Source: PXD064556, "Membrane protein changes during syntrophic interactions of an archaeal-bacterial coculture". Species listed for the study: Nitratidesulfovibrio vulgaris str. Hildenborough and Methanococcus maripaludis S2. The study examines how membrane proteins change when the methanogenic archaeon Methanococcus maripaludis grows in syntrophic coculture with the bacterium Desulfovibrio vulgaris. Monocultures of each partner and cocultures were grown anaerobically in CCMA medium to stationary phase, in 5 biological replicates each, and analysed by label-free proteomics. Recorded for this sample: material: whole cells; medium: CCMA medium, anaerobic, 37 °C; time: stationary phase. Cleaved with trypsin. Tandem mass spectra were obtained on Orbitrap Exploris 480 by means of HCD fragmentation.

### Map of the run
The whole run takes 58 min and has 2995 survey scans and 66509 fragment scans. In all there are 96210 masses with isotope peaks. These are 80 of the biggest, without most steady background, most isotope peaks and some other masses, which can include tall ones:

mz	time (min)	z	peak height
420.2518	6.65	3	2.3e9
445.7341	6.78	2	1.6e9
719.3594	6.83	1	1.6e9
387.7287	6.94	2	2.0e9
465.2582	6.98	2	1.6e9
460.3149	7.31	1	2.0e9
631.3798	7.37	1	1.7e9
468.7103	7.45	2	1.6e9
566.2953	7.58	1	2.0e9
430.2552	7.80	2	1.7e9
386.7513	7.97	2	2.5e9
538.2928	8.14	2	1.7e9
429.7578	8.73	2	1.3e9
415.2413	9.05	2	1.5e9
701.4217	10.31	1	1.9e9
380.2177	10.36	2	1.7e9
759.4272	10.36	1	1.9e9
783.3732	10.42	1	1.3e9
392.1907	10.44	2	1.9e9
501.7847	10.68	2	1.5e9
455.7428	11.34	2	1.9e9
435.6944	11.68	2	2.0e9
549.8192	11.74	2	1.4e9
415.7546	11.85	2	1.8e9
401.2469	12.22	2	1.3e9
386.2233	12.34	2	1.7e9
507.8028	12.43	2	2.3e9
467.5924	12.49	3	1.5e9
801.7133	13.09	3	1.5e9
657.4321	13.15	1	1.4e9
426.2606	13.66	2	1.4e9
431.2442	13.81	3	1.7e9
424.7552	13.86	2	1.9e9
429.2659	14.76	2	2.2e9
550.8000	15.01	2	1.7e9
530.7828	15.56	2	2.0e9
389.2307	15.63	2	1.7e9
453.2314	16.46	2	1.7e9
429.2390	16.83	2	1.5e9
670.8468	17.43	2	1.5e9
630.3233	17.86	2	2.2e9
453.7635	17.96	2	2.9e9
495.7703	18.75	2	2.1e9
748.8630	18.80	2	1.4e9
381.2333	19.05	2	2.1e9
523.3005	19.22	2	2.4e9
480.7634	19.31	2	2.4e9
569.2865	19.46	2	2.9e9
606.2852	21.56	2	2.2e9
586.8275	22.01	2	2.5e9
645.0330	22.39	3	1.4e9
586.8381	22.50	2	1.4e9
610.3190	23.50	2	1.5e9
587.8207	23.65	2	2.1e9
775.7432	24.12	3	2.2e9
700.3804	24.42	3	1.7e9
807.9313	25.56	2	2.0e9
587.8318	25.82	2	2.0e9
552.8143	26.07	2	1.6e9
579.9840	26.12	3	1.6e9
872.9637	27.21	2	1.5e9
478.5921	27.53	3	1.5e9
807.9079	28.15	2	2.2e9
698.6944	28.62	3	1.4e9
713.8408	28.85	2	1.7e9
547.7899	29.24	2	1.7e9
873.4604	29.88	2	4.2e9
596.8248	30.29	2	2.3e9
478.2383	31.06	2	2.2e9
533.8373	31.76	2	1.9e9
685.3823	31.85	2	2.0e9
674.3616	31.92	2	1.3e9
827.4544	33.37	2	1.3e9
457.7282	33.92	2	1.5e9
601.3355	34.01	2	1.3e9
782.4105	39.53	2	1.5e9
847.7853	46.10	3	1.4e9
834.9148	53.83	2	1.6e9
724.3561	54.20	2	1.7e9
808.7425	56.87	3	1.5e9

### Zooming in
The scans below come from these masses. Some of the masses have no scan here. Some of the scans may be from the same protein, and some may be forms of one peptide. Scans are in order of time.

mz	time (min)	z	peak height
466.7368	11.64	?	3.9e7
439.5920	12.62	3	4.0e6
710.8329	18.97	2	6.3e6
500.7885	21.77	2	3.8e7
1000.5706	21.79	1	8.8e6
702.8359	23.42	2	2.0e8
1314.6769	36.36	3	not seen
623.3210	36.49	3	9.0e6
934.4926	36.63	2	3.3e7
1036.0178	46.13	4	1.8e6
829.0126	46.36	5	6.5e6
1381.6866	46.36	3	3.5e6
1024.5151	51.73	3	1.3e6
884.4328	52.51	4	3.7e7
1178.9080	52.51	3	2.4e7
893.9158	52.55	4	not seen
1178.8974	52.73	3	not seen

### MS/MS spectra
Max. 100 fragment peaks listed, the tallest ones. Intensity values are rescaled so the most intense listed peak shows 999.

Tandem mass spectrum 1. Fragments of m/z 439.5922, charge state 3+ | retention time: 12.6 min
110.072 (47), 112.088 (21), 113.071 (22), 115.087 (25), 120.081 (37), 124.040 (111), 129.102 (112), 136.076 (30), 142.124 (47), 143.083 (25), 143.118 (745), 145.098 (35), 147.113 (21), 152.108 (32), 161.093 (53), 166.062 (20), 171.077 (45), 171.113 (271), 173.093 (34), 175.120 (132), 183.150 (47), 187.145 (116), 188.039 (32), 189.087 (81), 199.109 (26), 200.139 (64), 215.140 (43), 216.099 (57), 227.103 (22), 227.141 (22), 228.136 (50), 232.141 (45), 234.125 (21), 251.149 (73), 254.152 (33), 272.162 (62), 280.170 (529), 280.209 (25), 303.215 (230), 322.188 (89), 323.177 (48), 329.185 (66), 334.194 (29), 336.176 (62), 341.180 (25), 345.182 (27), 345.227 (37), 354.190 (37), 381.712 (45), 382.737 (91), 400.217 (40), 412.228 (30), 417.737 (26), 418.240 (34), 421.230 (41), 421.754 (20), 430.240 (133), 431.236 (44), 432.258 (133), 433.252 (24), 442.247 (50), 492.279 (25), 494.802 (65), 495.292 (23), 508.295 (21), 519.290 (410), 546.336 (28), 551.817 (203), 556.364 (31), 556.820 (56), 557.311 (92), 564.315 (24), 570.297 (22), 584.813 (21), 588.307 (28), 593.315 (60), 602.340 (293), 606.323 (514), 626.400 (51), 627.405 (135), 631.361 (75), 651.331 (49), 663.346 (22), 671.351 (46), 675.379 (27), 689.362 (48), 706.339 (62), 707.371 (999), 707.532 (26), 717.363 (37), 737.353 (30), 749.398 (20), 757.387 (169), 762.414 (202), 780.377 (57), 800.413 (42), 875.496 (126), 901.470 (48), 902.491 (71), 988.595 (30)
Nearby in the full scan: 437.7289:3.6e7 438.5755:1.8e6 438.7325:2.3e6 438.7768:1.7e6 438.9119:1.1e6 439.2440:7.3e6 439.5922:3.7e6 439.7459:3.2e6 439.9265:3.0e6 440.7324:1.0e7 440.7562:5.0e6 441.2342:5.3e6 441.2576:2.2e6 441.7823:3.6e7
Best match: LTNLLSEKDKR
Conf.: 0.99
Lower-ranked matches: none in contention
Marked peaks:
602.340  y_10++
303.215  y_2
551.817  y_9++
762.414  y_6
175.120  y_1
875.496  y_7
187.145  a_2
329.185  b_3
494.802  y_8++
381.712  y_6++
215.140  b_2
418.240  y_3
152.108  y_2++
988.595  y_8
546.336  y_4
675.379  y_5
112.088  imm. R-NH3
Looks chimeric with: GITSSSLGR [z=2] - b_2 171.113, y_2 232.141, b_3 272.162, y_3 345.227, y_4 432.258, y_5 519.290, y_6 606.323, y_7 707.371

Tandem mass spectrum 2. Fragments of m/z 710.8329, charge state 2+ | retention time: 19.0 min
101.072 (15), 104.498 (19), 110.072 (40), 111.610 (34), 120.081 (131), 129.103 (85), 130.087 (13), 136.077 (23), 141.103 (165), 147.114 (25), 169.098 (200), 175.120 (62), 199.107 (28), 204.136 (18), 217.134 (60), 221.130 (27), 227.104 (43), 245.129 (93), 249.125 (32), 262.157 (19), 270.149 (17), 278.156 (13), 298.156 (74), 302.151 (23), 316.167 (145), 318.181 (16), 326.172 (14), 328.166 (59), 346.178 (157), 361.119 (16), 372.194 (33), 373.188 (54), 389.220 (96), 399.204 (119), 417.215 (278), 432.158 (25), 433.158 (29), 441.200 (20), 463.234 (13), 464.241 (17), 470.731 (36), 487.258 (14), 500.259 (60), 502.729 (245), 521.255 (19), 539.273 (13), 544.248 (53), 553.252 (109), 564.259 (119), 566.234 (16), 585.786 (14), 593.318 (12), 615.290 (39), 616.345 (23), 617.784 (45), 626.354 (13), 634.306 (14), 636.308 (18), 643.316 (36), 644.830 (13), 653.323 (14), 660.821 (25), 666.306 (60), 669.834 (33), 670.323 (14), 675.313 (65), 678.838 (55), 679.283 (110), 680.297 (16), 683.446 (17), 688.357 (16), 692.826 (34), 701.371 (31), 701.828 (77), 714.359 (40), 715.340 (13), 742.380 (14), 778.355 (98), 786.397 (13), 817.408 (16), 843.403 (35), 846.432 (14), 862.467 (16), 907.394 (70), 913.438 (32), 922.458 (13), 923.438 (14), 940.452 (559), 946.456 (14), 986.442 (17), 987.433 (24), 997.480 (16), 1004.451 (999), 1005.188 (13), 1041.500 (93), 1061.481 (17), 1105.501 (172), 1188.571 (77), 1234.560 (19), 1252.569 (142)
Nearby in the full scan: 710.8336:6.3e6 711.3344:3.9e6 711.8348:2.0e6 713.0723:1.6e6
Best match: APFTPEVDGNM[Oxidation]AR
Conf.: 0.99
Lower-ranked matches: none in contention
Marked peaks:
1004.451  y_9
940.452  y_9-CH4SO
417.215  b_4
502.729  y_9++
169.098  b_2
1105.501  y_10
141.103  a_2
346.178  internal PFT
316.167  b_3
1252.569  y_11
120.081  imm. F
564.259  y_5
399.204  b_4-H2O
679.283  y_6
553.252  y_10++
778.355  y_7
389.220  a_4
245.129  internal PF
1041.500  y_10-CH4SO
701.828  precursor-H2O++
1188.571  y_11-CH4SO
298.156  b_3-H2O
907.394  y_8
675.313  y_12++
175.120  y_1
217.134  internal PF-CO
500.259  y_5-CH4SO
666.306  y_12-H2O++
328.166  internal PFT-H2O
678.838  precursor-CH4SO++
544.248  y_10-H2O++
617.784  y_11-H2O++
227.104  internal PE
714.359  y_7-CH4SO
615.290  y_6-CH4SO
470.731  y_9-CH4SO++
643.316  b_6
843.403  y_8-CH4SO
249.125  internal FT
199.107  internal TP
221.130  internal FT-CO
987.433  y_9-NH3
441.200  internal PEVD
521.255  y_10-CH4SO++
1234.560  y_11-H2O
986.442  y_9-H2O
742.380  b_7
326.172  internal PEV

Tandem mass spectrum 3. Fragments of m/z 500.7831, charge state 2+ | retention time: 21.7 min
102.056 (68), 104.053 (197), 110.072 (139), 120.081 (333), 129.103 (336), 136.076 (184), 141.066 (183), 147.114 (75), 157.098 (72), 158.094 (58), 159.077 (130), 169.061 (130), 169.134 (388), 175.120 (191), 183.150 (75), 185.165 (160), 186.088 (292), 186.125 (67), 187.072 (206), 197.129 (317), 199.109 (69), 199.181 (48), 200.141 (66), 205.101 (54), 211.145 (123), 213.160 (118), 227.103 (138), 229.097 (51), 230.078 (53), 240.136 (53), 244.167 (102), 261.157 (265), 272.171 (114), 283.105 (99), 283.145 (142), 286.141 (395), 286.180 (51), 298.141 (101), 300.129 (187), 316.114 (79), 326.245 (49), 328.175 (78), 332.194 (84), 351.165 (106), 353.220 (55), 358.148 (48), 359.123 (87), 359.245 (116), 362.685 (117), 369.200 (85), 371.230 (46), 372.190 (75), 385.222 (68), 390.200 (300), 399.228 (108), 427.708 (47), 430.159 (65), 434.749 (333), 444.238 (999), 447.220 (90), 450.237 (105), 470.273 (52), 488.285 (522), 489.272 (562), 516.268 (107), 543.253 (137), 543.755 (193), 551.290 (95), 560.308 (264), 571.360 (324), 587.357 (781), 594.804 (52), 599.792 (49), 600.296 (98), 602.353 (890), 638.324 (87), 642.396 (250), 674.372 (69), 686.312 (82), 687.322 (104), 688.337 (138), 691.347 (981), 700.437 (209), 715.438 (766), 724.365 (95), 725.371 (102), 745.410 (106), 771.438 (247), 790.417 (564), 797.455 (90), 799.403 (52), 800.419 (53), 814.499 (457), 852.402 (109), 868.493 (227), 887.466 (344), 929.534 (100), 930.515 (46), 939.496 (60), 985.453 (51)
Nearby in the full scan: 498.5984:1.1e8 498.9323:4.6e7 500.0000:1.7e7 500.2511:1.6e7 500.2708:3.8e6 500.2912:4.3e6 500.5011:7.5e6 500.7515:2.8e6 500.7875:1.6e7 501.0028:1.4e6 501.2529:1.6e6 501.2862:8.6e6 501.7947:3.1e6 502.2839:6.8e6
Best match: IPVMLDNAK
Conf.: 0.99
Lower-ranked matches: none in contention
Marked peaks:
444.238  y_8++
691.347  y_6
790.417  y_7
887.466  y_8
129.103  y_1-H2O
560.308  y_5
104.053  imm. M
211.145  b_2
447.220  y_4
332.194  y_3
147.114  y_1
183.150  a_2
200.141  y_2-H2O
Looks chimeric with: ADVLLVEGGK [z=2] - b_2 187.072, y_3 261.157, b_3 286.141, y_4 390.200, b_4 399.228, y_5 489.272, y_6 602.353, y_7 715.438, y_9 929.534

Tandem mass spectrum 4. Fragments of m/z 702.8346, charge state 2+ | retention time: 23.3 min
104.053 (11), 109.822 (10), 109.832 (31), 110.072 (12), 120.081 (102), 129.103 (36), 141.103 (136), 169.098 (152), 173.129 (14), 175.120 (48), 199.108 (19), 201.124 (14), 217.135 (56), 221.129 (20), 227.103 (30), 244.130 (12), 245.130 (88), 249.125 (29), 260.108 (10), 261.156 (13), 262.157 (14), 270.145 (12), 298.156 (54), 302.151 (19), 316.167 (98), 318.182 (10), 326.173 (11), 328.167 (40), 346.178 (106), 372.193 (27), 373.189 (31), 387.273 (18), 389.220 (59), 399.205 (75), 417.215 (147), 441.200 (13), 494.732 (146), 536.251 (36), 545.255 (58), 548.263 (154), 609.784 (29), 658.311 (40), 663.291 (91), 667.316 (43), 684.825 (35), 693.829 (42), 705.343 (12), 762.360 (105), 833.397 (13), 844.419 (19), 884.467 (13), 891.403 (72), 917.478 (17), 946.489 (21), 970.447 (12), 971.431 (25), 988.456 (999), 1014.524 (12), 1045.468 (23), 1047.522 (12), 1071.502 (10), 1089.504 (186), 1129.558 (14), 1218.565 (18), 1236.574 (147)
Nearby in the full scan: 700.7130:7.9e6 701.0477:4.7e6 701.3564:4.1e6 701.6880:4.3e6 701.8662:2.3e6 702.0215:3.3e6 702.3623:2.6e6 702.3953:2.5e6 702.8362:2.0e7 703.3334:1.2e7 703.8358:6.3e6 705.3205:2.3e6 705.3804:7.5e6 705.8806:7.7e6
Compared with scan 2, this peptide measures about 16.00 Da lighter. Shared peaks include that scan's b_2, b_3, b_4 and y_1. Moved by the same mass: scan 2's y_5 to 548.263, y_6 to 663.291, y_7 to 762.360, y_8 to 891.403, y_9 to 988.456.
Best match: APFTPEVDGNMAR
Conf.: 0.99
Lower-ranked matches: none in contention
Marked peaks:
988.456  y_9
1089.504  y_10
548.263  y_5
169.098  b_2
417.215  b_4
1236.574  y_11
494.732  y_9++
141.103  a_2
346.178  internal PFT
762.360  y_7
120.081  imm. F
316.167  b_3
663.291  y_6
245.130  internal PF
399.205  b_4-H2O
891.403  y_8
389.220  a_4
545.255  y_10++
217.135  internal PF-CO
298.156  b_3-H2O
175.120  y_1
667.316  y_12++
693.829  precursor-H2O++
328.167  internal PFT-H2O
658.311  y_12-H2O++
536.251  y_10-H2O++
227.103  internal PE
249.125  internal FT
609.784  y_11-H2O++
971.431  y_9-NH3
221.129  internal FT-CO
199.108  internal TP
1218.565  y_11-H2O
441.200  internal PEVD
970.447  y_9-H2O
326.173  internal PEV
104.053  imm. M
1071.502  y_10-H2O

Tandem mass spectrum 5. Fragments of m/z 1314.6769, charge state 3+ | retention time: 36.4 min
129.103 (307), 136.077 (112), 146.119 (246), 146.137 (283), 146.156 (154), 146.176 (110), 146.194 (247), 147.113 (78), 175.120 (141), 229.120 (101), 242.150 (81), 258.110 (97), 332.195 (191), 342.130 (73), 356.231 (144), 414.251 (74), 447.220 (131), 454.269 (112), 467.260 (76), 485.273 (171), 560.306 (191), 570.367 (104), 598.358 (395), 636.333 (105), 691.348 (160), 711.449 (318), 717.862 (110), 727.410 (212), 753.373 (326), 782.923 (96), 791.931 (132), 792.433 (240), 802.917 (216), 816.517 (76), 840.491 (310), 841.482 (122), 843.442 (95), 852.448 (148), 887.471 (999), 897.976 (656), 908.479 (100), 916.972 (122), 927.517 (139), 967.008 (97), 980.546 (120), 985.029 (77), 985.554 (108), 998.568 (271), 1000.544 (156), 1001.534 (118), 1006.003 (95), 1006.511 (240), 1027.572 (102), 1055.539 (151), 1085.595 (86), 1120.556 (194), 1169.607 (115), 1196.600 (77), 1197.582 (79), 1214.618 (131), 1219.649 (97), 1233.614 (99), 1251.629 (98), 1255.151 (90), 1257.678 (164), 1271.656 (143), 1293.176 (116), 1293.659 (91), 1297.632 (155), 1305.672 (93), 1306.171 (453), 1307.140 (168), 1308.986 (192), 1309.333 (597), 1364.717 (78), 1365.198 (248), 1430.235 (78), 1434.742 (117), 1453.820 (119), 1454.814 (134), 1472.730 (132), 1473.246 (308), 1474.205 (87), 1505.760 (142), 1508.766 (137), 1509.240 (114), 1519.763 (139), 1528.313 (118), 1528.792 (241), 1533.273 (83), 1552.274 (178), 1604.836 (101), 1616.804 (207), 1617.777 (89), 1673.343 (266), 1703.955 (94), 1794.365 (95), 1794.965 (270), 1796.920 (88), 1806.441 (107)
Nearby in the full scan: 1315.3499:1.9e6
Against scan 3, this peptide measures about 2941.46 Da heavier. Recurring here: scan 3's y_1, y_3, y_4, y_5, y_6 and y_8.
Best match: KVQEIIESASEGYAVVEVSEPDEPVEKIPVMLDNAK
Conf.: 0.99
Lower-ranked matches: none in contention
Marked peaks:
887.471  y_8
897.976  y_16++
598.358  b_5
753.373  b_14++
711.449  b_6
840.491  b_7
129.103  y_1-H2O
998.568  b_9
1794.965  y_16
792.433  y_14++ isotope
802.917  b_15++
727.410  y_13++
1308.986  precursor-NH3+++
560.306  y_5
332.195  y_3
485.273  b_4
1257.678  y_11
691.348  y_6
1000.544  y_9
1055.539  y_19++
852.448  b_16++
356.231  b_3
1271.656  b_12
1505.760  b_14
927.517  b_8
1519.763  b_28-NH3++
1454.814  y_13 isotope
1472.730  y_27++
791.931  y_14++
447.220  y_4
1214.618  b_11
916.972  b_17++
980.546  b_9-H2O
1453.820  y_13
1434.742  b_13
1169.607  y_21++
454.269  internal PVEK
136.077  imm. Y
717.862  b_13++
636.333  b_12++
570.367  a_5
229.120  internal VE
1604.836  b_15
258.110  internal QE
782.923  y_14-H2O++
843.442  b_16-H2O++
1006.003  y_18++
1796.920  b_33-H2O++
1085.595  b_10
147.113  y_1
1364.717  y_25++
1196.600  b_11-H2O
467.260  b_4-H2O
342.130  internal EPD

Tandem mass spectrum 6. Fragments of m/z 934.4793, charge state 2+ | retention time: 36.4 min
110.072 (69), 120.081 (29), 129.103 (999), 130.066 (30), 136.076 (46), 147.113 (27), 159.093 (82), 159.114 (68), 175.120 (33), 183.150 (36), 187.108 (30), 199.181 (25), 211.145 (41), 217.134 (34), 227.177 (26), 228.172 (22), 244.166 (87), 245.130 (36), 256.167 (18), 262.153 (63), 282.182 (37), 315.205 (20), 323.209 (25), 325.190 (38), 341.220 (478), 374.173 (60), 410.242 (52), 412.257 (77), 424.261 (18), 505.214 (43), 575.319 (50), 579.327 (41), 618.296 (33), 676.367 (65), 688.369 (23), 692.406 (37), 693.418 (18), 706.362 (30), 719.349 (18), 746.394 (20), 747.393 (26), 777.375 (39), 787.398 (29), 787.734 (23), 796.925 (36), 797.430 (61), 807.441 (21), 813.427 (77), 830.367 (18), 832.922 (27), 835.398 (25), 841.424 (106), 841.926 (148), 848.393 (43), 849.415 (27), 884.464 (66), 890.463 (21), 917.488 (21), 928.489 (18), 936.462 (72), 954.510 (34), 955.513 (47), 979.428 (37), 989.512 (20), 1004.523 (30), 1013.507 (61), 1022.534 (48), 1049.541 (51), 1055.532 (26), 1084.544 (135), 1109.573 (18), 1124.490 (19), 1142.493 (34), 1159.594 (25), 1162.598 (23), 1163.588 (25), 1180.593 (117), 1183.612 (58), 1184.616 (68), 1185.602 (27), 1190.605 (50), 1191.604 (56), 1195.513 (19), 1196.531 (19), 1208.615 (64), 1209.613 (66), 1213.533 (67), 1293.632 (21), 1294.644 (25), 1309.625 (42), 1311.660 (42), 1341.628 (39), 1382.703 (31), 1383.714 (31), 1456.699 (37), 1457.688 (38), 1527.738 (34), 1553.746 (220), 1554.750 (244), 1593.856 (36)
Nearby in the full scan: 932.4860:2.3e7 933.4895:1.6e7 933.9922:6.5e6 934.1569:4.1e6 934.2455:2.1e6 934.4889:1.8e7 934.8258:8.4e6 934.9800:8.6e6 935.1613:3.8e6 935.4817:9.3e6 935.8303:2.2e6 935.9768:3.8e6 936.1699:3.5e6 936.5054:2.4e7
Best match: SVKPFEMLTEMYAPPK
Conf.: 0.99
Lower-ranked matches: none in contention
Marked peaks:
129.103  y_1-H2O
341.220  y_3
1554.750  y_13 isotope
1553.746  y_13
841.926  y_14++ isotope
1180.593  y_10
841.424  y_14++
244.166  y_2
412.257  b_4
936.462  y_8
159.114  a_2
374.173  internal PFE
1049.541  y_9
575.319  y_5
136.076  imm. Y
505.214  internal PFEM
1309.625  y_11
777.375  y_13++
1456.699  b_12
1527.738  b_13
618.296  internal PFEML
706.362  y_6
187.108  b_2
120.081  imm. F
147.113  y_1
832.922  y_14-NH3++
1294.644  b_11 isotope
835.398  y_7
323.209  y_3-H2O
1162.598  b_10
688.369  b_6
1293.632  b_11
315.205  b_3
719.349  internal PFEMLT
Looks chimeric with: GVVSVHIDQSWPLAQVAEAHTALESR [z=3] - y_1 175.120, b_3 256.167, y_2 262.153, b_6 579.327, y_6 676.367, b_8 807.441, y_7 813.427, y_8 884.464, y_9 1013.507, b_10 1022.534, y_10 1084.544, y_11 1183.612, b_11 1208.615, y_13 1382.703

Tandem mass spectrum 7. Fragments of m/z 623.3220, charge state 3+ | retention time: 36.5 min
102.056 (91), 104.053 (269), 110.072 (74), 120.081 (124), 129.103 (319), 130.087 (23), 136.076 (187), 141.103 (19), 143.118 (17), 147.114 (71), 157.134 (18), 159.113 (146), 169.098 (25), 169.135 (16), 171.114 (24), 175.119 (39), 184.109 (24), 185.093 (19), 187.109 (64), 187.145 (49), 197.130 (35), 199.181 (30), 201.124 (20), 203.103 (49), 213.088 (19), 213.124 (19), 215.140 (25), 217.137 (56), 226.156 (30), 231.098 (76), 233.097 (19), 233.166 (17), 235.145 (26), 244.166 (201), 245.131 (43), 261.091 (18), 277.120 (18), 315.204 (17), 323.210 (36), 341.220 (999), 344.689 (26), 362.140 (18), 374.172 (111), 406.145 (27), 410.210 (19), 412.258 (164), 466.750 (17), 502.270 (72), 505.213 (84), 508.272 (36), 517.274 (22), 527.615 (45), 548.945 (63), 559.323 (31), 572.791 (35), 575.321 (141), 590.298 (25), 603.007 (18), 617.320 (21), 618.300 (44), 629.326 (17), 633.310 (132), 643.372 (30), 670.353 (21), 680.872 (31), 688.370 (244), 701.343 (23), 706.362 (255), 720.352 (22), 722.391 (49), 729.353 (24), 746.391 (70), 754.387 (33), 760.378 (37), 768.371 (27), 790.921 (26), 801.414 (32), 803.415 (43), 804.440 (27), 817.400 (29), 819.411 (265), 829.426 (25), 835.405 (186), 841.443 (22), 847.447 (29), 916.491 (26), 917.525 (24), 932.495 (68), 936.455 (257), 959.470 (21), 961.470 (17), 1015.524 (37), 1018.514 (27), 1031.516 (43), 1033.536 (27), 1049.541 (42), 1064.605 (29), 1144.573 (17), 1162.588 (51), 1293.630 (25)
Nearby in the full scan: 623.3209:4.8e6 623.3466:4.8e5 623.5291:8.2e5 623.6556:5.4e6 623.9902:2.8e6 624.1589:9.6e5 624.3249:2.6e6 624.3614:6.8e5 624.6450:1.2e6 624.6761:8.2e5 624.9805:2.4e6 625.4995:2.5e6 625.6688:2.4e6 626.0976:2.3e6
Same neutral mass as scan 6, in a different charge state and at about the same time. Recurring here: that scan's y_1, y_2, y_3, y_5, y_6, y_7, y_8 and y_9.
Best match: SVKPFEMLTEMYAPPK
Conf.: 0.99
Lower-ranked matches: none in contention
Marked peaks:
341.220  y_3
129.103  y_1-H2O
104.053  imm. M
819.411  b_7
936.455  y_8
706.362  y_6
688.370  b_6
244.166  y_2
136.076  imm. Y
835.405  y_7
412.258  b_4
159.113  a_2
575.321  y_5
120.081  imm. F
374.172  internal PFE
102.056  imm. E
505.213  internal PFEM
231.098  internal TE
502.270  internal KPFE
147.114  y_1
932.495  b_8
187.109  b_2
217.137  internal PF-CO
1162.588  b_10
203.103  internal TE-CO
187.145  internal LT-CO
618.300  internal PFEML
245.131  internal PF
1049.541  y_9
323.210  y_3-H2O
508.272  b_9-H2O++
197.130  internal LT-H2O
572.791  b_10-H2O++
559.323  b_5
226.156  y_2-H2O
817.400  y_7-H2O
1033.536  b_9
768.371  y_13-H2O++
344.689  b_6++
215.140  internal LT
169.098  b_2-H2O
1293.630  b_11
171.114  y_3++
130.087  y_1-NH3
517.274  b_9++
617.320  precursor-H2O+++
670.353  b_6-H2O
410.210  b_7++
233.097  internal EM-CO
213.088  internal TE-H2O
261.091  internal EM
362.140  internal TEM
277.120  internal FE
466.750  b_8++
1144.573  b_10-H2O
315.204  b_3

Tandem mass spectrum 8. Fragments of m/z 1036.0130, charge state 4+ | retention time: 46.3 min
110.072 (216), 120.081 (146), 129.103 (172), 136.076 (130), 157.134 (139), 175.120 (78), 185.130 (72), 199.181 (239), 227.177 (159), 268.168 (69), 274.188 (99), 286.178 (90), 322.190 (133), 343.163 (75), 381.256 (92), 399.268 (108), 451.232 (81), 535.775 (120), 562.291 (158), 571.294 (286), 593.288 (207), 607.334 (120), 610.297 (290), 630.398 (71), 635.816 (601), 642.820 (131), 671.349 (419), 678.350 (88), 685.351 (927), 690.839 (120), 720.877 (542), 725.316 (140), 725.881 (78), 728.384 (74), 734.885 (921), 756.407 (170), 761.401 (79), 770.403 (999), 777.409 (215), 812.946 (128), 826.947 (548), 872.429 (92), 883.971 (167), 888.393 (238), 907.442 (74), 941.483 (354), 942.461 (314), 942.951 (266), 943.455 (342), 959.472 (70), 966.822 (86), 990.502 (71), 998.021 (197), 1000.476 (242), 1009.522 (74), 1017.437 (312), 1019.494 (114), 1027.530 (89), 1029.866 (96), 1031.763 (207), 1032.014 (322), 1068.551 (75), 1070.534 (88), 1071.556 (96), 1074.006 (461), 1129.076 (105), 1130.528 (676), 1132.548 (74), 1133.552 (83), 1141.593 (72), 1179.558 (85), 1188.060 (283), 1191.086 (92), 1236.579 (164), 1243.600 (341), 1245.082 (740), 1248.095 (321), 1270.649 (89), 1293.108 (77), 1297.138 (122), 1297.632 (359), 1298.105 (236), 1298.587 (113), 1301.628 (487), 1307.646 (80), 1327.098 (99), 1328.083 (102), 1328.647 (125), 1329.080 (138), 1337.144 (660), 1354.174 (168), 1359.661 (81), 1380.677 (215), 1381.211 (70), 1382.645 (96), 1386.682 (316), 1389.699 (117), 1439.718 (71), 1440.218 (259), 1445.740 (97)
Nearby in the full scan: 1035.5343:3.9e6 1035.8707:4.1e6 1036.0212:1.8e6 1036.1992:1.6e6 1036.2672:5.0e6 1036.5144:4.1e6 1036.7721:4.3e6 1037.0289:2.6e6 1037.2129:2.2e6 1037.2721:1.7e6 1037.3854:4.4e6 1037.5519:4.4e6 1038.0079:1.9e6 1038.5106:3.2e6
Best match: AIHERYGDKAEVVAINDLFDAATNFHLLEYDTNYGR
Conf.: 0.99
Lower-ranked matches: none in contention
Marked peaks:
770.403  b_6
685.351  b_12++
734.885  b_13++
1245.082  y_21++
1130.528  y_9
1337.144  y_23++
635.816  b_11++
826.947  b_15++
1301.628  y_22++
1074.006  y_18++
941.483  b_17++
943.455  y_16++ isotope
1243.600  y_10
1032.014  precursor-NH3++++ isotope
1386.682  y_24++
942.461  b_8
1017.437  y_8
610.297  y_5
571.294  b_10++
1188.060  y_20++
942.951  y_16++
1000.476  y_17++
199.181  internal LL-CO
888.393  y_7
110.072  imm. H
1380.677  y_11
1031.763  precursor-NH3++++
998.021  b_18++
883.971  b_16++
1236.579  y_21-NH3++
227.177  internal LL
562.291  b_10-H2O++
120.081  imm. F
725.316  y_6
157.134  a_2
322.190  b_3
136.076  imm. Y
1328.647  y_23-NH3++
690.839  y_11++
607.334  b_5
535.775  b_9++
1129.076  b_20++
1071.556  b_19++
1270.649  b_11
1070.534  b_9
966.822  b_26+++
1179.558  y_20-NH3++
451.232  b_4
1307.646  b_24++
761.401  b_14-H2O++
725.881  b_13-H2O++
175.120  y_1
1293.108  y_22-NH3++
343.163  internal IND
907.442  y_15++
185.130  b_2
1141.593  b_10
1381.211  b_25++

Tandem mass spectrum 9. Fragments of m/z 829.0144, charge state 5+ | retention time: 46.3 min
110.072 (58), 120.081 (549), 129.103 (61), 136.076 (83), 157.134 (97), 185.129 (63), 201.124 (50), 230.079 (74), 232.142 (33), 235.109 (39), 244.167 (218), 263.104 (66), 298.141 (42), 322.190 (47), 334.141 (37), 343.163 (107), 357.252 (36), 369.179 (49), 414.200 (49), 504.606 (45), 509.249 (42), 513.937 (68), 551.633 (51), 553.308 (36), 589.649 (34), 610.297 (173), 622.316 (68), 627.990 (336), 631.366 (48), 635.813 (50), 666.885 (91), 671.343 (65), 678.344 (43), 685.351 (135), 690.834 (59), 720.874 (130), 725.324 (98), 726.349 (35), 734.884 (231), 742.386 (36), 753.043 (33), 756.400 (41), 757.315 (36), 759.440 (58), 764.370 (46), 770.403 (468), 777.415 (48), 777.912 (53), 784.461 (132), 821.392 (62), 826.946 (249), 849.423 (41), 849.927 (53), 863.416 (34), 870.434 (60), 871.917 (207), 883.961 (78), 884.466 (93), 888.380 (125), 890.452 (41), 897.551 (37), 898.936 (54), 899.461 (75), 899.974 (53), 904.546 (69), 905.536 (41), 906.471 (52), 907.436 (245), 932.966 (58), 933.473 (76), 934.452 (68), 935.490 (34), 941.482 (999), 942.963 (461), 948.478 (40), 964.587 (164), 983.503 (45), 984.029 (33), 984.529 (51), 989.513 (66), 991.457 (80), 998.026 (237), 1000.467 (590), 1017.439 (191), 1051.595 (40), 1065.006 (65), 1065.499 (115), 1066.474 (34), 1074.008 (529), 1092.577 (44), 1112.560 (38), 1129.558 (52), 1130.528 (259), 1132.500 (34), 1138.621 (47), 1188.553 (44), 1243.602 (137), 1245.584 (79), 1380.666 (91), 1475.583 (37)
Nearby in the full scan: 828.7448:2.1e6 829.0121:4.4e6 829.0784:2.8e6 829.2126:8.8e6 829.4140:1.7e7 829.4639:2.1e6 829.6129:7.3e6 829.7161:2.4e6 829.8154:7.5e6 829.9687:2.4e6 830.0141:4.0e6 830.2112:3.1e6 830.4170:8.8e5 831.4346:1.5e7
The same neutral mass as scan 8, in a different charge state and at about the same time. Shared peaks include that scan's y_9, y_10, y_11, y_11++, y_15++, y_16++, y_17++ and y_18++.
Best match: AIHERYGDKAEVVAINDLFDAATNFHLLEYDTNYGR
Conf.: 0.99
Lower-ranked matches: none in contention
Marked peaks:
941.482  b_17++
1000.467  y_17++
120.081  imm. F
1074.008  y_18++
770.403  b_6
942.963  y_16++
627.990  b_17+++
1130.528  y_9
826.946  b_15++
907.436  y_15++
998.026  b_18++
734.884  b_13++
871.917  y_14++
1017.439  y_8
610.297  y_5
1243.602  y_10
685.351  b_12++
1065.499  y_18-NH3++
343.163  internal IND
725.324  y_6
157.134  a_2
884.466  b_16++ isotope
1380.666  y_11
136.076  imm. Y
991.457  y_17-H2O++
883.961  b_16++
933.473  b_17-NH3++ isotope
230.079  internal ND
513.937  b_14+++
263.104  internal FD
989.513  b_18-NH3++
1065.006  y_18-H2O++
185.129  b_2
821.392  y_13++
690.834  y_11++
110.072  imm. H
932.966  b_17-NH3++
551.633  b_15+++
635.813  b_11++
414.200  internal AIND
322.190  b_3
764.370  y_12++
509.249  y_4
235.109  internal FD-CO
334.141  internal FDA
589.649  b_16+++
753.043  b_20+++
232.142  y_2
Looks chimeric with: ALAALAKEPVPAEALAPYGLASASFGVDYIIPK [z=4] - y_2 244.167, y_3 357.252, b_10 964.587, y_9 1051.595, y_10 1138.621

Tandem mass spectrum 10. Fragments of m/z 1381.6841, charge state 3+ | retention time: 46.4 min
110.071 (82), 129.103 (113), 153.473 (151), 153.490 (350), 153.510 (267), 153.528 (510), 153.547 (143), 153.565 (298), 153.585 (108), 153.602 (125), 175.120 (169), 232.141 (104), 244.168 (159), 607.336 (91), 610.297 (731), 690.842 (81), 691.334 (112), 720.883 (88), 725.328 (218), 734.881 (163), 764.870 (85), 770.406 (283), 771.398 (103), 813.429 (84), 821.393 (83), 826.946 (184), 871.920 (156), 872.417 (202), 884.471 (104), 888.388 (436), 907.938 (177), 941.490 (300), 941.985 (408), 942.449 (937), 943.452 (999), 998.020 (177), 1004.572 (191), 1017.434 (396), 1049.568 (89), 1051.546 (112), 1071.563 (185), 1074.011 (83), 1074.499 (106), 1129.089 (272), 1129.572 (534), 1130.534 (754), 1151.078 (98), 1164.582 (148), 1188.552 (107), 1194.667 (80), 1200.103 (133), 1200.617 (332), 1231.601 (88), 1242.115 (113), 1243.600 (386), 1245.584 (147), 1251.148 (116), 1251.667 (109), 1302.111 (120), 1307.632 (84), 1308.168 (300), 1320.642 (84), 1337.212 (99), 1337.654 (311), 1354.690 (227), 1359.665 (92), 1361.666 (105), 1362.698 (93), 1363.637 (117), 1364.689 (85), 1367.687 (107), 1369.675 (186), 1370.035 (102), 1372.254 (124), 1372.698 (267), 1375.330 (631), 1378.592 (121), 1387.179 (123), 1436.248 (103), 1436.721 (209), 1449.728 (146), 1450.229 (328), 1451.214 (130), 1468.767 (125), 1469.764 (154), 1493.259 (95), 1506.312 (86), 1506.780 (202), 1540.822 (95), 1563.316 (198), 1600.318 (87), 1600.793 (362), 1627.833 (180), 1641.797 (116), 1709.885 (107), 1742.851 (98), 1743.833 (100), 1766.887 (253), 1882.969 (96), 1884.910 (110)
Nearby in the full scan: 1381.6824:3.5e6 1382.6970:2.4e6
Best match: AIHERYGDKAEVVAINDLFDAATN[Deamidated]FHLLEYDTNYGR via the M+1 peak
Conf.: 0.80
Lower-ranked matches: AIHERYGDKAEVVAIN[Deamidated]DLFDAATNFHLLEYDTNYGR via the M+1 peak (0.10)
Marked peaks (top candidate):
943.452  y_16++
942.449  b_8
1130.534  y_9
610.297  y_5
1375.330  precursor-H2O+++
888.388  y_7
941.985  b_17++ isotope
1017.434  y_8
1243.600  y_10
1600.793  y_28++
1450.229  b_26++
1337.654  y_23++
1308.168  b_24++
941.490  b_17++
770.406  b_6
1129.089  b_20++
1372.698  b_25-H2O++
1766.887  b_16
725.328  y_6
1436.721  y_25++
872.417  y_14++
1506.780  b_27++
1563.316  b_28++
1369.675  b_12
1071.563  b_19++
826.946  b_15++
1627.833  b_29++
907.938  y_15++
998.020  b_18++
175.120  y_1
734.881  b_13++
1469.764  b_13 isotope
1164.582  b_21++
1245.584  y_21++
1200.103  b_22++
1468.767  b_13
1387.179  y_24++
1302.111  y_22++
1363.637  y_11-NH3
1242.115  b_23-NH3++
1188.552  y_20++
1074.499  y_18++
232.141  y_2
1743.833  y_14
607.336  b_5
110.071  imm. H
690.842  y_11++

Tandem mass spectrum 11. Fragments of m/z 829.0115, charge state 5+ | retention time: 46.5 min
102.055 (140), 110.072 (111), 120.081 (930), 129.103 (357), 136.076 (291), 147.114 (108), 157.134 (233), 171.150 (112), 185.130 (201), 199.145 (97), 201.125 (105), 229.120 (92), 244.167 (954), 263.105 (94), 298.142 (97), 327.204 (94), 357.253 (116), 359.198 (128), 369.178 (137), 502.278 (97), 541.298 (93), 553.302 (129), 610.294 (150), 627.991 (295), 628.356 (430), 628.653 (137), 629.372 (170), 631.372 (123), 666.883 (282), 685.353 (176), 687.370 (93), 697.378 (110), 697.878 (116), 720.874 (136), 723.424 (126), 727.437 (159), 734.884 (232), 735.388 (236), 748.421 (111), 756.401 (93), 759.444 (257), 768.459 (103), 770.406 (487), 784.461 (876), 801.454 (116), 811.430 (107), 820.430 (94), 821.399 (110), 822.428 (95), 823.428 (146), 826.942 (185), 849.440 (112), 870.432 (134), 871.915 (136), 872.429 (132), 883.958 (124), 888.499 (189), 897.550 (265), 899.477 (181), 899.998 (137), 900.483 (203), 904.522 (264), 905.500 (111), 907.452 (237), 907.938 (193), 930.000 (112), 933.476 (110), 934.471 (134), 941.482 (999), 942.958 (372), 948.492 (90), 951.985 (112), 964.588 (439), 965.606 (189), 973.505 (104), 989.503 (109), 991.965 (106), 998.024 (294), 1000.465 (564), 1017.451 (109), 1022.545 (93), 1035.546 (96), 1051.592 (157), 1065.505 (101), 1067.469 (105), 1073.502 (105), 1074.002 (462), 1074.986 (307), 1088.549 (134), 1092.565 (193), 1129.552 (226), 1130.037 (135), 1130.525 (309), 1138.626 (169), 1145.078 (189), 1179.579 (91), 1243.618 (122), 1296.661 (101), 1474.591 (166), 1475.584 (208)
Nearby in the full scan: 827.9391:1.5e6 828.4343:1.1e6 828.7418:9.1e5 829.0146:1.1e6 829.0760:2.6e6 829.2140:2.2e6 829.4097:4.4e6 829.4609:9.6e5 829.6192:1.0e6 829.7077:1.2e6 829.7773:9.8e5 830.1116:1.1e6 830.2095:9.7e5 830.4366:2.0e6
Same neutral mass as scan 8, at another charge and at about the same time. Shared peaks include that scan's y_5, y_8, y_9, y_10, y_15++, y_16++, y_17++ and y_18++.
Best match: AIHERYGDKAEVVAINDLFDAATNFHLLEYDTNYGR
Conf.: 0.90
Lower-ranked matches: none in contention
Marked peaks:
941.482  b_17++
120.081  imm. F
1000.465  y_17++
770.406  b_6
1074.002  y_18++
942.958  y_16++
1130.525  y_9
627.991  b_17+++
998.024  b_18++
136.076  imm. Y
907.452  y_15++
735.388  b_13++ isotope
157.134  a_2
734.884  b_13++
185.130  b_2
826.942  b_15++
685.353  b_12++
610.294  y_5
102.055  imm. E
871.915  y_14++
883.958  b_16++
1243.618  y_10
110.072  imm. H
821.399  y_13++
1017.451  y_8
989.503  b_18-NH3++
991.965  y_17-NH3++
1065.505  y_18-NH3++
Looks chimeric with: ALAALAKEPVPAEALAPYGLASASFGVDYIIPK [z=4] - y_1 147.114, y_2 244.167, b_4 327.204, y_3 357.253, y_8 904.522, b_10 964.588, y_9 1051.592, y_10 1138.626

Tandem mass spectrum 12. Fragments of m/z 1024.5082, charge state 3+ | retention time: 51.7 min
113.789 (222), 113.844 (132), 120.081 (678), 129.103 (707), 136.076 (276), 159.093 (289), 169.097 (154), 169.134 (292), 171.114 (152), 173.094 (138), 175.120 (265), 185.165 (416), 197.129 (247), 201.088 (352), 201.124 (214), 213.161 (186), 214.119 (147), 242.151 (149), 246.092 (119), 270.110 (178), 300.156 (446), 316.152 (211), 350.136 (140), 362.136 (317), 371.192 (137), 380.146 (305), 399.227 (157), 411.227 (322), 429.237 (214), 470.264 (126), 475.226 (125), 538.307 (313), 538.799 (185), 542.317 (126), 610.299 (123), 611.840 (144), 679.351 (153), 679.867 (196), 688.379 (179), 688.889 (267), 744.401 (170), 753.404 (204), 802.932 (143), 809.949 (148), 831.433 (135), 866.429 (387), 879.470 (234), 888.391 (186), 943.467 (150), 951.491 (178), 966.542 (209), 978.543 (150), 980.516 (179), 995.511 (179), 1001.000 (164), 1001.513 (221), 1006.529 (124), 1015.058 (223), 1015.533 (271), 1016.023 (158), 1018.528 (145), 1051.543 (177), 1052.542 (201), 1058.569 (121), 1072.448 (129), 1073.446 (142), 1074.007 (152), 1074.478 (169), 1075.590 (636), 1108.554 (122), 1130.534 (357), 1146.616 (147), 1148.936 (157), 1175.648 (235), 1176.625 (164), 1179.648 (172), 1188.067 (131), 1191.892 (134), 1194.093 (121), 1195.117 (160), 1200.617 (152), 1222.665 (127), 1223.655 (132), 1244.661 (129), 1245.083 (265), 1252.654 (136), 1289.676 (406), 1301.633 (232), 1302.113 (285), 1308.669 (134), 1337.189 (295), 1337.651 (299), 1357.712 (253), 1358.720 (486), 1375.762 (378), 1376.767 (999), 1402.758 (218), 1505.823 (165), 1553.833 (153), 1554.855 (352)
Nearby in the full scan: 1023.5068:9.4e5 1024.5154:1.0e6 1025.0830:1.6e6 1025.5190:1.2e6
Compared with scan 8, the neutral mass is about 1069.52 Da lighter. Recurring here: that scan's y_1, y_5, y_7, y_18++, y_20++, y_21++ and y_22++.
Best match: AEVVAINDLFDAATNFHLLEYDTNYGR
Conf.: 0.90
Lower-ranked matches: none in contention
Marked peaks:
120.081  imm. F
300.156  b_3
1130.534  y_19++
201.088  b_2
136.076  imm. Y
175.120  y_1
1245.083  y_21++
1301.633  y_22++
888.391  y_7
399.227  b_4
1074.007  y_18++
173.094  a_2
1188.067  y_20++
470.264  b_5
610.299  y_5

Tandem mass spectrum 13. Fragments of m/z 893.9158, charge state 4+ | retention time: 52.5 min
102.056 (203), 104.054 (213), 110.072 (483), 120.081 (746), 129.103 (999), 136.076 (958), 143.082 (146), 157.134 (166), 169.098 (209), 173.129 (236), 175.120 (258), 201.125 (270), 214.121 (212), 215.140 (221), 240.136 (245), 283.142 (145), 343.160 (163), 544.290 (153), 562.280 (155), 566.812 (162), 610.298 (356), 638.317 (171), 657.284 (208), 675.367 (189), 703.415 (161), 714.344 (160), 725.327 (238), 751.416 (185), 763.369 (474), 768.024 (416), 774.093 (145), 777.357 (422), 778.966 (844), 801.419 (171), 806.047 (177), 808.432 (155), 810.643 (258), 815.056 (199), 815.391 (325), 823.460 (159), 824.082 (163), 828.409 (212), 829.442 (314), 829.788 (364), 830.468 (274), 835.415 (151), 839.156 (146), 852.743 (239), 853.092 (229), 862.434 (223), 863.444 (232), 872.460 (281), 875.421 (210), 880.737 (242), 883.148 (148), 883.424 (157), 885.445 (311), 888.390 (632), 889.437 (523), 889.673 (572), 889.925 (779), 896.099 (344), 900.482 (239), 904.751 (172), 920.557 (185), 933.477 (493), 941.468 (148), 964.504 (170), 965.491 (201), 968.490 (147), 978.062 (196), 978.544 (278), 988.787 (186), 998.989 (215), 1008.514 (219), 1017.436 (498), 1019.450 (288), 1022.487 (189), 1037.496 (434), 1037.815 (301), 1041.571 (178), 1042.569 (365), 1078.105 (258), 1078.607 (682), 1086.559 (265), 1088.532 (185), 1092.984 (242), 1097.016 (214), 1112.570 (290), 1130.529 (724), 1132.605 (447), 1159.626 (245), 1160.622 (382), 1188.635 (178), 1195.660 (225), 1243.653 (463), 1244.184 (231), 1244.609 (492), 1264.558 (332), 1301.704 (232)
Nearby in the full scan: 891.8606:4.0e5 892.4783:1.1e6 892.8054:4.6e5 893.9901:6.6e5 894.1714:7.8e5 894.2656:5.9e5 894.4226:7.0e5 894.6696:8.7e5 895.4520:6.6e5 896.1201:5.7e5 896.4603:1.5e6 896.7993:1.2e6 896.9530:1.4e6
Best match: YGDKAEVVAINDLFDAATNFHLLEYDTNYGR + a calcium ion in place of two protons (+37.947 Da) (site open)
Conf.: 0.40
Lower-ranked matches: other (0.60)
Marked peaks:
136.076  imm. Y
889.925  precursor-NH3++++ isotope
120.081  imm. F
1130.529  y_9
888.390  y_7
889.673  precursor-NH3++++
1017.436  y_8
933.477  b_9
110.072  imm. H
763.369  b_7
1132.605  a_11
777.357  b_21+++
1160.622  b_11
610.298  y_5
815.391  b_22+++ isotope
1019.450  y_17++
175.120  y_1
1092.984  y_18++
880.737  y_22+++
852.743  b_23+++
725.327  y_6
863.444  b_8 isotope
862.434  b_8
1097.016  b_20++
102.056  imm. E
815.056  b_22+++
638.317  b_12++

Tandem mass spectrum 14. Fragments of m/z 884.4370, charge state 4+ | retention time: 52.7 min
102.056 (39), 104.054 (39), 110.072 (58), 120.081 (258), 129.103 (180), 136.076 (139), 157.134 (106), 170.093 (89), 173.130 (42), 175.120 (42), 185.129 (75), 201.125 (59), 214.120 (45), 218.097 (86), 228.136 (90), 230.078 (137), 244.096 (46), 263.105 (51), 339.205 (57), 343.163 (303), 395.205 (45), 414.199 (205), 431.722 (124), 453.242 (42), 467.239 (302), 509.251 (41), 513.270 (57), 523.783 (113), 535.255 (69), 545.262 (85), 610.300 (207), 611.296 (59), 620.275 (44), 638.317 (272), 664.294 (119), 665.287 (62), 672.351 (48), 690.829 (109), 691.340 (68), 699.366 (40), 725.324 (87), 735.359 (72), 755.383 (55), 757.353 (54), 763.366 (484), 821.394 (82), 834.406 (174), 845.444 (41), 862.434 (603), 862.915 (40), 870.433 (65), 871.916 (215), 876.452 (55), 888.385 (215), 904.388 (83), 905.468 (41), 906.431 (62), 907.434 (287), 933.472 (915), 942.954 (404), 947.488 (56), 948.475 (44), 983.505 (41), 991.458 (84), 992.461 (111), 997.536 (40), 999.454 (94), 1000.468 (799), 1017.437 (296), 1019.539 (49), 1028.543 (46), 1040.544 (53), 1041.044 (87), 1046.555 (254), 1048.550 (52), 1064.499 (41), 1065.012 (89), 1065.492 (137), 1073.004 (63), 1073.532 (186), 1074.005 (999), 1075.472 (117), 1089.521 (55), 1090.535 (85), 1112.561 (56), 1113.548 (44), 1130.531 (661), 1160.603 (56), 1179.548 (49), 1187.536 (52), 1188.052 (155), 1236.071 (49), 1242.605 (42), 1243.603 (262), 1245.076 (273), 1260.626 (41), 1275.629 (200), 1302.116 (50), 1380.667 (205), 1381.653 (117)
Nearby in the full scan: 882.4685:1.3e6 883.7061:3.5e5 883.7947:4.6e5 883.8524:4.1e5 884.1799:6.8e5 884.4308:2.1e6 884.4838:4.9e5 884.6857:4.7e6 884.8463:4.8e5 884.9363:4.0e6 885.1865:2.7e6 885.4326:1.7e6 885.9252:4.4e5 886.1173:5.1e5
Compared with scan 12, this peptide measures about 463.22 Da heavier. Shared peaks include that scan's y_1, y_5, y_7, y_18++, y_20++ and y_21++. Shifted by that mass: scan 12's b_2 to 664.294 (b_6 here), b_3 to 763.366 (b_7 here), b_4 to 862.434 (b_8 here), b_5 to 933.472 (b_9 here).
Best match: YGDKAEVVAINDLFDAATNFHLLEYDTNYGR
Conf.: 0.90
Lower-ranked matches: none in contention
Marked peaks:
1074.005  y_18++
933.472  b_9
1000.468  y_17++
1130.531  y_9
862.434  b_8
763.366  b_7
942.954  y_16++
343.163  internal IND
467.239  b_9++
1017.437  y_8
907.434  y_15++
1245.076  y_21++
638.317  b_12++
1243.603  y_10
120.081  imm. F
1046.555  b_10
871.916  y_14++
888.385  y_7
610.300  y_5
414.199  internal AIND
1380.667  y_11
1275.629  b_12
1188.052  y_20++
136.076  imm. Y
230.078  internal ND
1065.492  y_18-NH3++
431.722  b_8++
664.294  b_6
523.783  b_10++
690.829  y_11++
157.134  internal AI-CO
228.136  internal IN
725.324  y_6
991.458  y_17-H2O++
821.394  y_13++
185.129  internal AI
535.255  b_5
110.072  imm. H
1160.603  b_11
263.105  internal FD
1179.548  y_20-NH3++
1236.071  y_21-H2O++
1028.543  b_10-H2O
395.205  y_3
175.120  y_1
509.251  y_4
862.915  y_14-H2O++
102.056  imm. E

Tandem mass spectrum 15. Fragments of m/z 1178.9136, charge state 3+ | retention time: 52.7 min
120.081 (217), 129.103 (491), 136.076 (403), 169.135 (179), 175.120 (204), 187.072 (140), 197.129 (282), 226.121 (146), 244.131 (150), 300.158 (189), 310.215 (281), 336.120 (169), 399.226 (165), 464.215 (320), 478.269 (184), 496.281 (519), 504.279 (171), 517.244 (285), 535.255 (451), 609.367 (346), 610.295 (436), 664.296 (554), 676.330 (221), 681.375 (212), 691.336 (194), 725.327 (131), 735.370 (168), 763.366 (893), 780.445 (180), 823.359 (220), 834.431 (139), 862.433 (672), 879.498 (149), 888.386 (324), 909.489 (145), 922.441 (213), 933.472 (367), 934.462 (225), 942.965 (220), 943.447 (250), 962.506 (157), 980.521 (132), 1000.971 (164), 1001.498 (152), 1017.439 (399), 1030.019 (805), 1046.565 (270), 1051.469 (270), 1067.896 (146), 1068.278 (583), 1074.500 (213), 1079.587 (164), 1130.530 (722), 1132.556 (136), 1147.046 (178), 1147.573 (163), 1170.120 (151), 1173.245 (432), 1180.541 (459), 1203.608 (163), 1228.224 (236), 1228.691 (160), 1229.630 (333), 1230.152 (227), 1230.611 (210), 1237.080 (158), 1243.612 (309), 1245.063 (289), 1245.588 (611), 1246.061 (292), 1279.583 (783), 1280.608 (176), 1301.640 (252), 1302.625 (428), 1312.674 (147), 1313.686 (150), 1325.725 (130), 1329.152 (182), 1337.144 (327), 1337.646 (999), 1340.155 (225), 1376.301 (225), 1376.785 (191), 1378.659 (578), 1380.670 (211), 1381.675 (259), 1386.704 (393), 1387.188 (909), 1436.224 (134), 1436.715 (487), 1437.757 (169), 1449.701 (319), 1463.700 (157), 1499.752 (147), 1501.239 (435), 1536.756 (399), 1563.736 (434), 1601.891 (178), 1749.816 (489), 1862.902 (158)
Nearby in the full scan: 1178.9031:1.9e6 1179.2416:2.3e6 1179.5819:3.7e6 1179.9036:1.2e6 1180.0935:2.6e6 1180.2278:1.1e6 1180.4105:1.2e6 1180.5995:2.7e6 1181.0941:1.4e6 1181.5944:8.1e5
The same neutral mass as scan 14, at another charge and at about the same time. Recurring here: scan 14's y_6, y_7, y_8, y_9, y_10, y_11, y_16++ and y_21++.
Best match: YGDKAEVVAINDLFDAATNFHLLEYDTNYGR
Conf.: 0.90
Lower-ranked matches: none in contention
Marked peaks:
1337.646  y_23++ isotope
763.366  b_7
1130.530  y_9
862.433  b_8
664.296  b_6
535.255  b_5
610.295  y_5
1173.245  precursor-NH3+++
136.076  imm. Y
1017.439  y_8
933.472  b_9
1337.144  y_23++
888.386  y_7
464.215  b_4
1243.612  y_10
1245.063  y_21++
517.244  b_5-H2O
1046.565  b_10
1381.675  y_11 isotope
1301.640  y_22++
942.965  y_16++
120.081  imm. F
1380.670  y_11
175.120  y_1
336.120  b_3
735.370  a_7
399.226  internal AEVV
244.131  internal AAT
226.121  internal AAT-H2O
1436.224  y_25++
725.327  y_6
Looks chimeric with: EGIPVIWNAVVEEVM[Oxidation]GDTEVR [z=2] - b_2 187.072, b_3 300.158, b_5 496.281, y_4 504.279, b_6 609.367, y_6 676.330, b_8 909.489, y_8 922.441, b_9 980.521, y_12 1378.659, y_13 1449.701, y_14 1563.736, y_15 1749.816, y_16 1862.902

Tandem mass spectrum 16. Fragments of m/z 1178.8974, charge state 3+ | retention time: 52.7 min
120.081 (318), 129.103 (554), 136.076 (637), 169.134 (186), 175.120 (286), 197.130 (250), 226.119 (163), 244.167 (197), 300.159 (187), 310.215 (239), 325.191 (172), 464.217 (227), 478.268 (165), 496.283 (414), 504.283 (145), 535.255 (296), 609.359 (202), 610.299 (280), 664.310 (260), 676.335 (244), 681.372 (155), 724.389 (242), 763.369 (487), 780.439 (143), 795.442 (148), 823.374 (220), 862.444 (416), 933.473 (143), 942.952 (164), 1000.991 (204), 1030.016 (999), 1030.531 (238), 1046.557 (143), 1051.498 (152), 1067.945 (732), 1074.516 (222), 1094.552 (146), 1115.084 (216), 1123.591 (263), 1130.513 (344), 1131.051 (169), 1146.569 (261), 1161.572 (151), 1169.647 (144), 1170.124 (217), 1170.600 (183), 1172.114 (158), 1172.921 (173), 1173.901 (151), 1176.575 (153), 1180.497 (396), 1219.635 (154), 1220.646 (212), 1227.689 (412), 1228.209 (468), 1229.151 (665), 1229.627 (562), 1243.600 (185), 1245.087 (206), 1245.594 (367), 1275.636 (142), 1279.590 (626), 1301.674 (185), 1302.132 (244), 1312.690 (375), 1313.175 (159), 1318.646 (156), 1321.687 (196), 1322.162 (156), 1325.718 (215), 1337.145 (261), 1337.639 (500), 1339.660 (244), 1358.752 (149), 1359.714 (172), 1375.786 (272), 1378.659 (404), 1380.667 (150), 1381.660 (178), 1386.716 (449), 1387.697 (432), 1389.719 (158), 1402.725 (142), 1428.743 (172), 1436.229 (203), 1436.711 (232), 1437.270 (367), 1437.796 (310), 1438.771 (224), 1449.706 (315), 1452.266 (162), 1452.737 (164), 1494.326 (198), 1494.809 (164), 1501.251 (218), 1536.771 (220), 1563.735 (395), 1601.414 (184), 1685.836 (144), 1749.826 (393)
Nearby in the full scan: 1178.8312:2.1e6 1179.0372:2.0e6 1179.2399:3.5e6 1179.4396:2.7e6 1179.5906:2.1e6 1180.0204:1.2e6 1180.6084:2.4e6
The same neutral mass as scan 14, in a different charge state and at about the same time. The peaks in common include scan 14's b_12, y_1, y_5, y_9, y_10, y_11, y_16++ and y_21++.
Best match: YGDKAEVVAINDLFDAATNFHLLEYDTNYGR
Conf.: 0.90
Lower-ranked matches: none in contention
Marked peaks:
136.076  imm. Y
1337.639  y_23++ isotope
763.369  b_7
862.444  b_8
1245.594  y_21++ isotope
1130.513  y_9
120.081  imm. F
535.255  b_5
175.120  y_1
610.299  y_5
1337.145  y_23++
1146.569  b_21++
664.310  b_6
464.217  b_4
1245.087  y_21++
1436.229  y_25++
1243.600  y_10
1381.660  y_11 isotope
1172.921  precursor-H2O+++
942.952  y_16++
1380.667  y_11
933.473  b_9
1046.557  b_10
1275.636  b_12
Looks chimeric with: EGIPVIWNAVVEEVM[Oxidation]GDTEVR [z=2] - b_3 300.159, b_5 496.283, y_4 504.283, y_6 676.335, b_7 795.442, y_11 1279.590, y_12 1378.659, y_13 1449.706, y_14 1563.735, y_15 1749.826

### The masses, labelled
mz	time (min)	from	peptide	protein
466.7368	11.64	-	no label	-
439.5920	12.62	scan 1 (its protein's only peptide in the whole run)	LTNLLSEKDKR	Radical SAM core domain-containing protein (Q6LYA5) (rests on one peptide)
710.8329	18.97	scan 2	APFTPEVDGNM[Oxidation]AR	gap-1
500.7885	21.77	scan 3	IPVMLDNAK	atpI
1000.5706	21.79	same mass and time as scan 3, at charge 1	IPVMLDNAK	atpI
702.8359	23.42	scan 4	APFTPEVDGNMAR	gap-1
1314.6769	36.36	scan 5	KVQEIIESASEGYAVVEVSEPDEPVEKIPVMLDNAK	atpI
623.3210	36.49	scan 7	SVKPFEMLTEMYAPPK	atpI
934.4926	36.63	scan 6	SVKPFEMLTEMYAPPK	atpI
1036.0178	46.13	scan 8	AIHERYGDKAEVVAINDLFDAATNFHLLEYDTNYGR	gap-1
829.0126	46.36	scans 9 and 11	AIHERYGDKAEVVAINDLFDAATNFHLLEYDTNYGR	gap-1
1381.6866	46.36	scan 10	AIHERYGDKAEVVAINDLFDAATN[Deamidated]FHLLEYDTNYGR via the M+1 peak (uncertain)	gap-1
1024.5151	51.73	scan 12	AEVVAINDLFDAATNFHLLEYDTNYGR	gap-1
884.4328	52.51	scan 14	YGDKAEVVAINDLFDAATNFHLLEYDTNYGR	gap-1
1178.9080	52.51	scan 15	YGDKAEVVAINDLFDAATNFHLLEYDTNYGR	gap-1
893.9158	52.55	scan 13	YGDKAEVVAINDLFDAATNFHLLEYDTNYGR + a calcium ion in place of two protons (+37.947 Da) (site open) (only a guess)	gap-1, if the peptide is right
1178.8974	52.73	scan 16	YGDKAEVVAINDLFDAATNFHLLEYDTNYGR	gap-1

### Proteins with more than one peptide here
- Scans 2, 4, 8, 9, 10, 11, 12, 14, 15 and 16: 4 peptides of Glyceraldehyde-3-phosphate dehydrogenase (gap-1, Q72EL3, Nitratidesulfovibrio vulgaris). These scans cover residues 21-69 of its 338 residues. Scan 13 may belong here too.
- Scans 3, 5, 6 and 7: 3 peptides of A-type ATP synthase subunit I (atpI, Q6LYF2, Methanococcus maripaludis). These scans cover residues 321-372 of its 686 residues.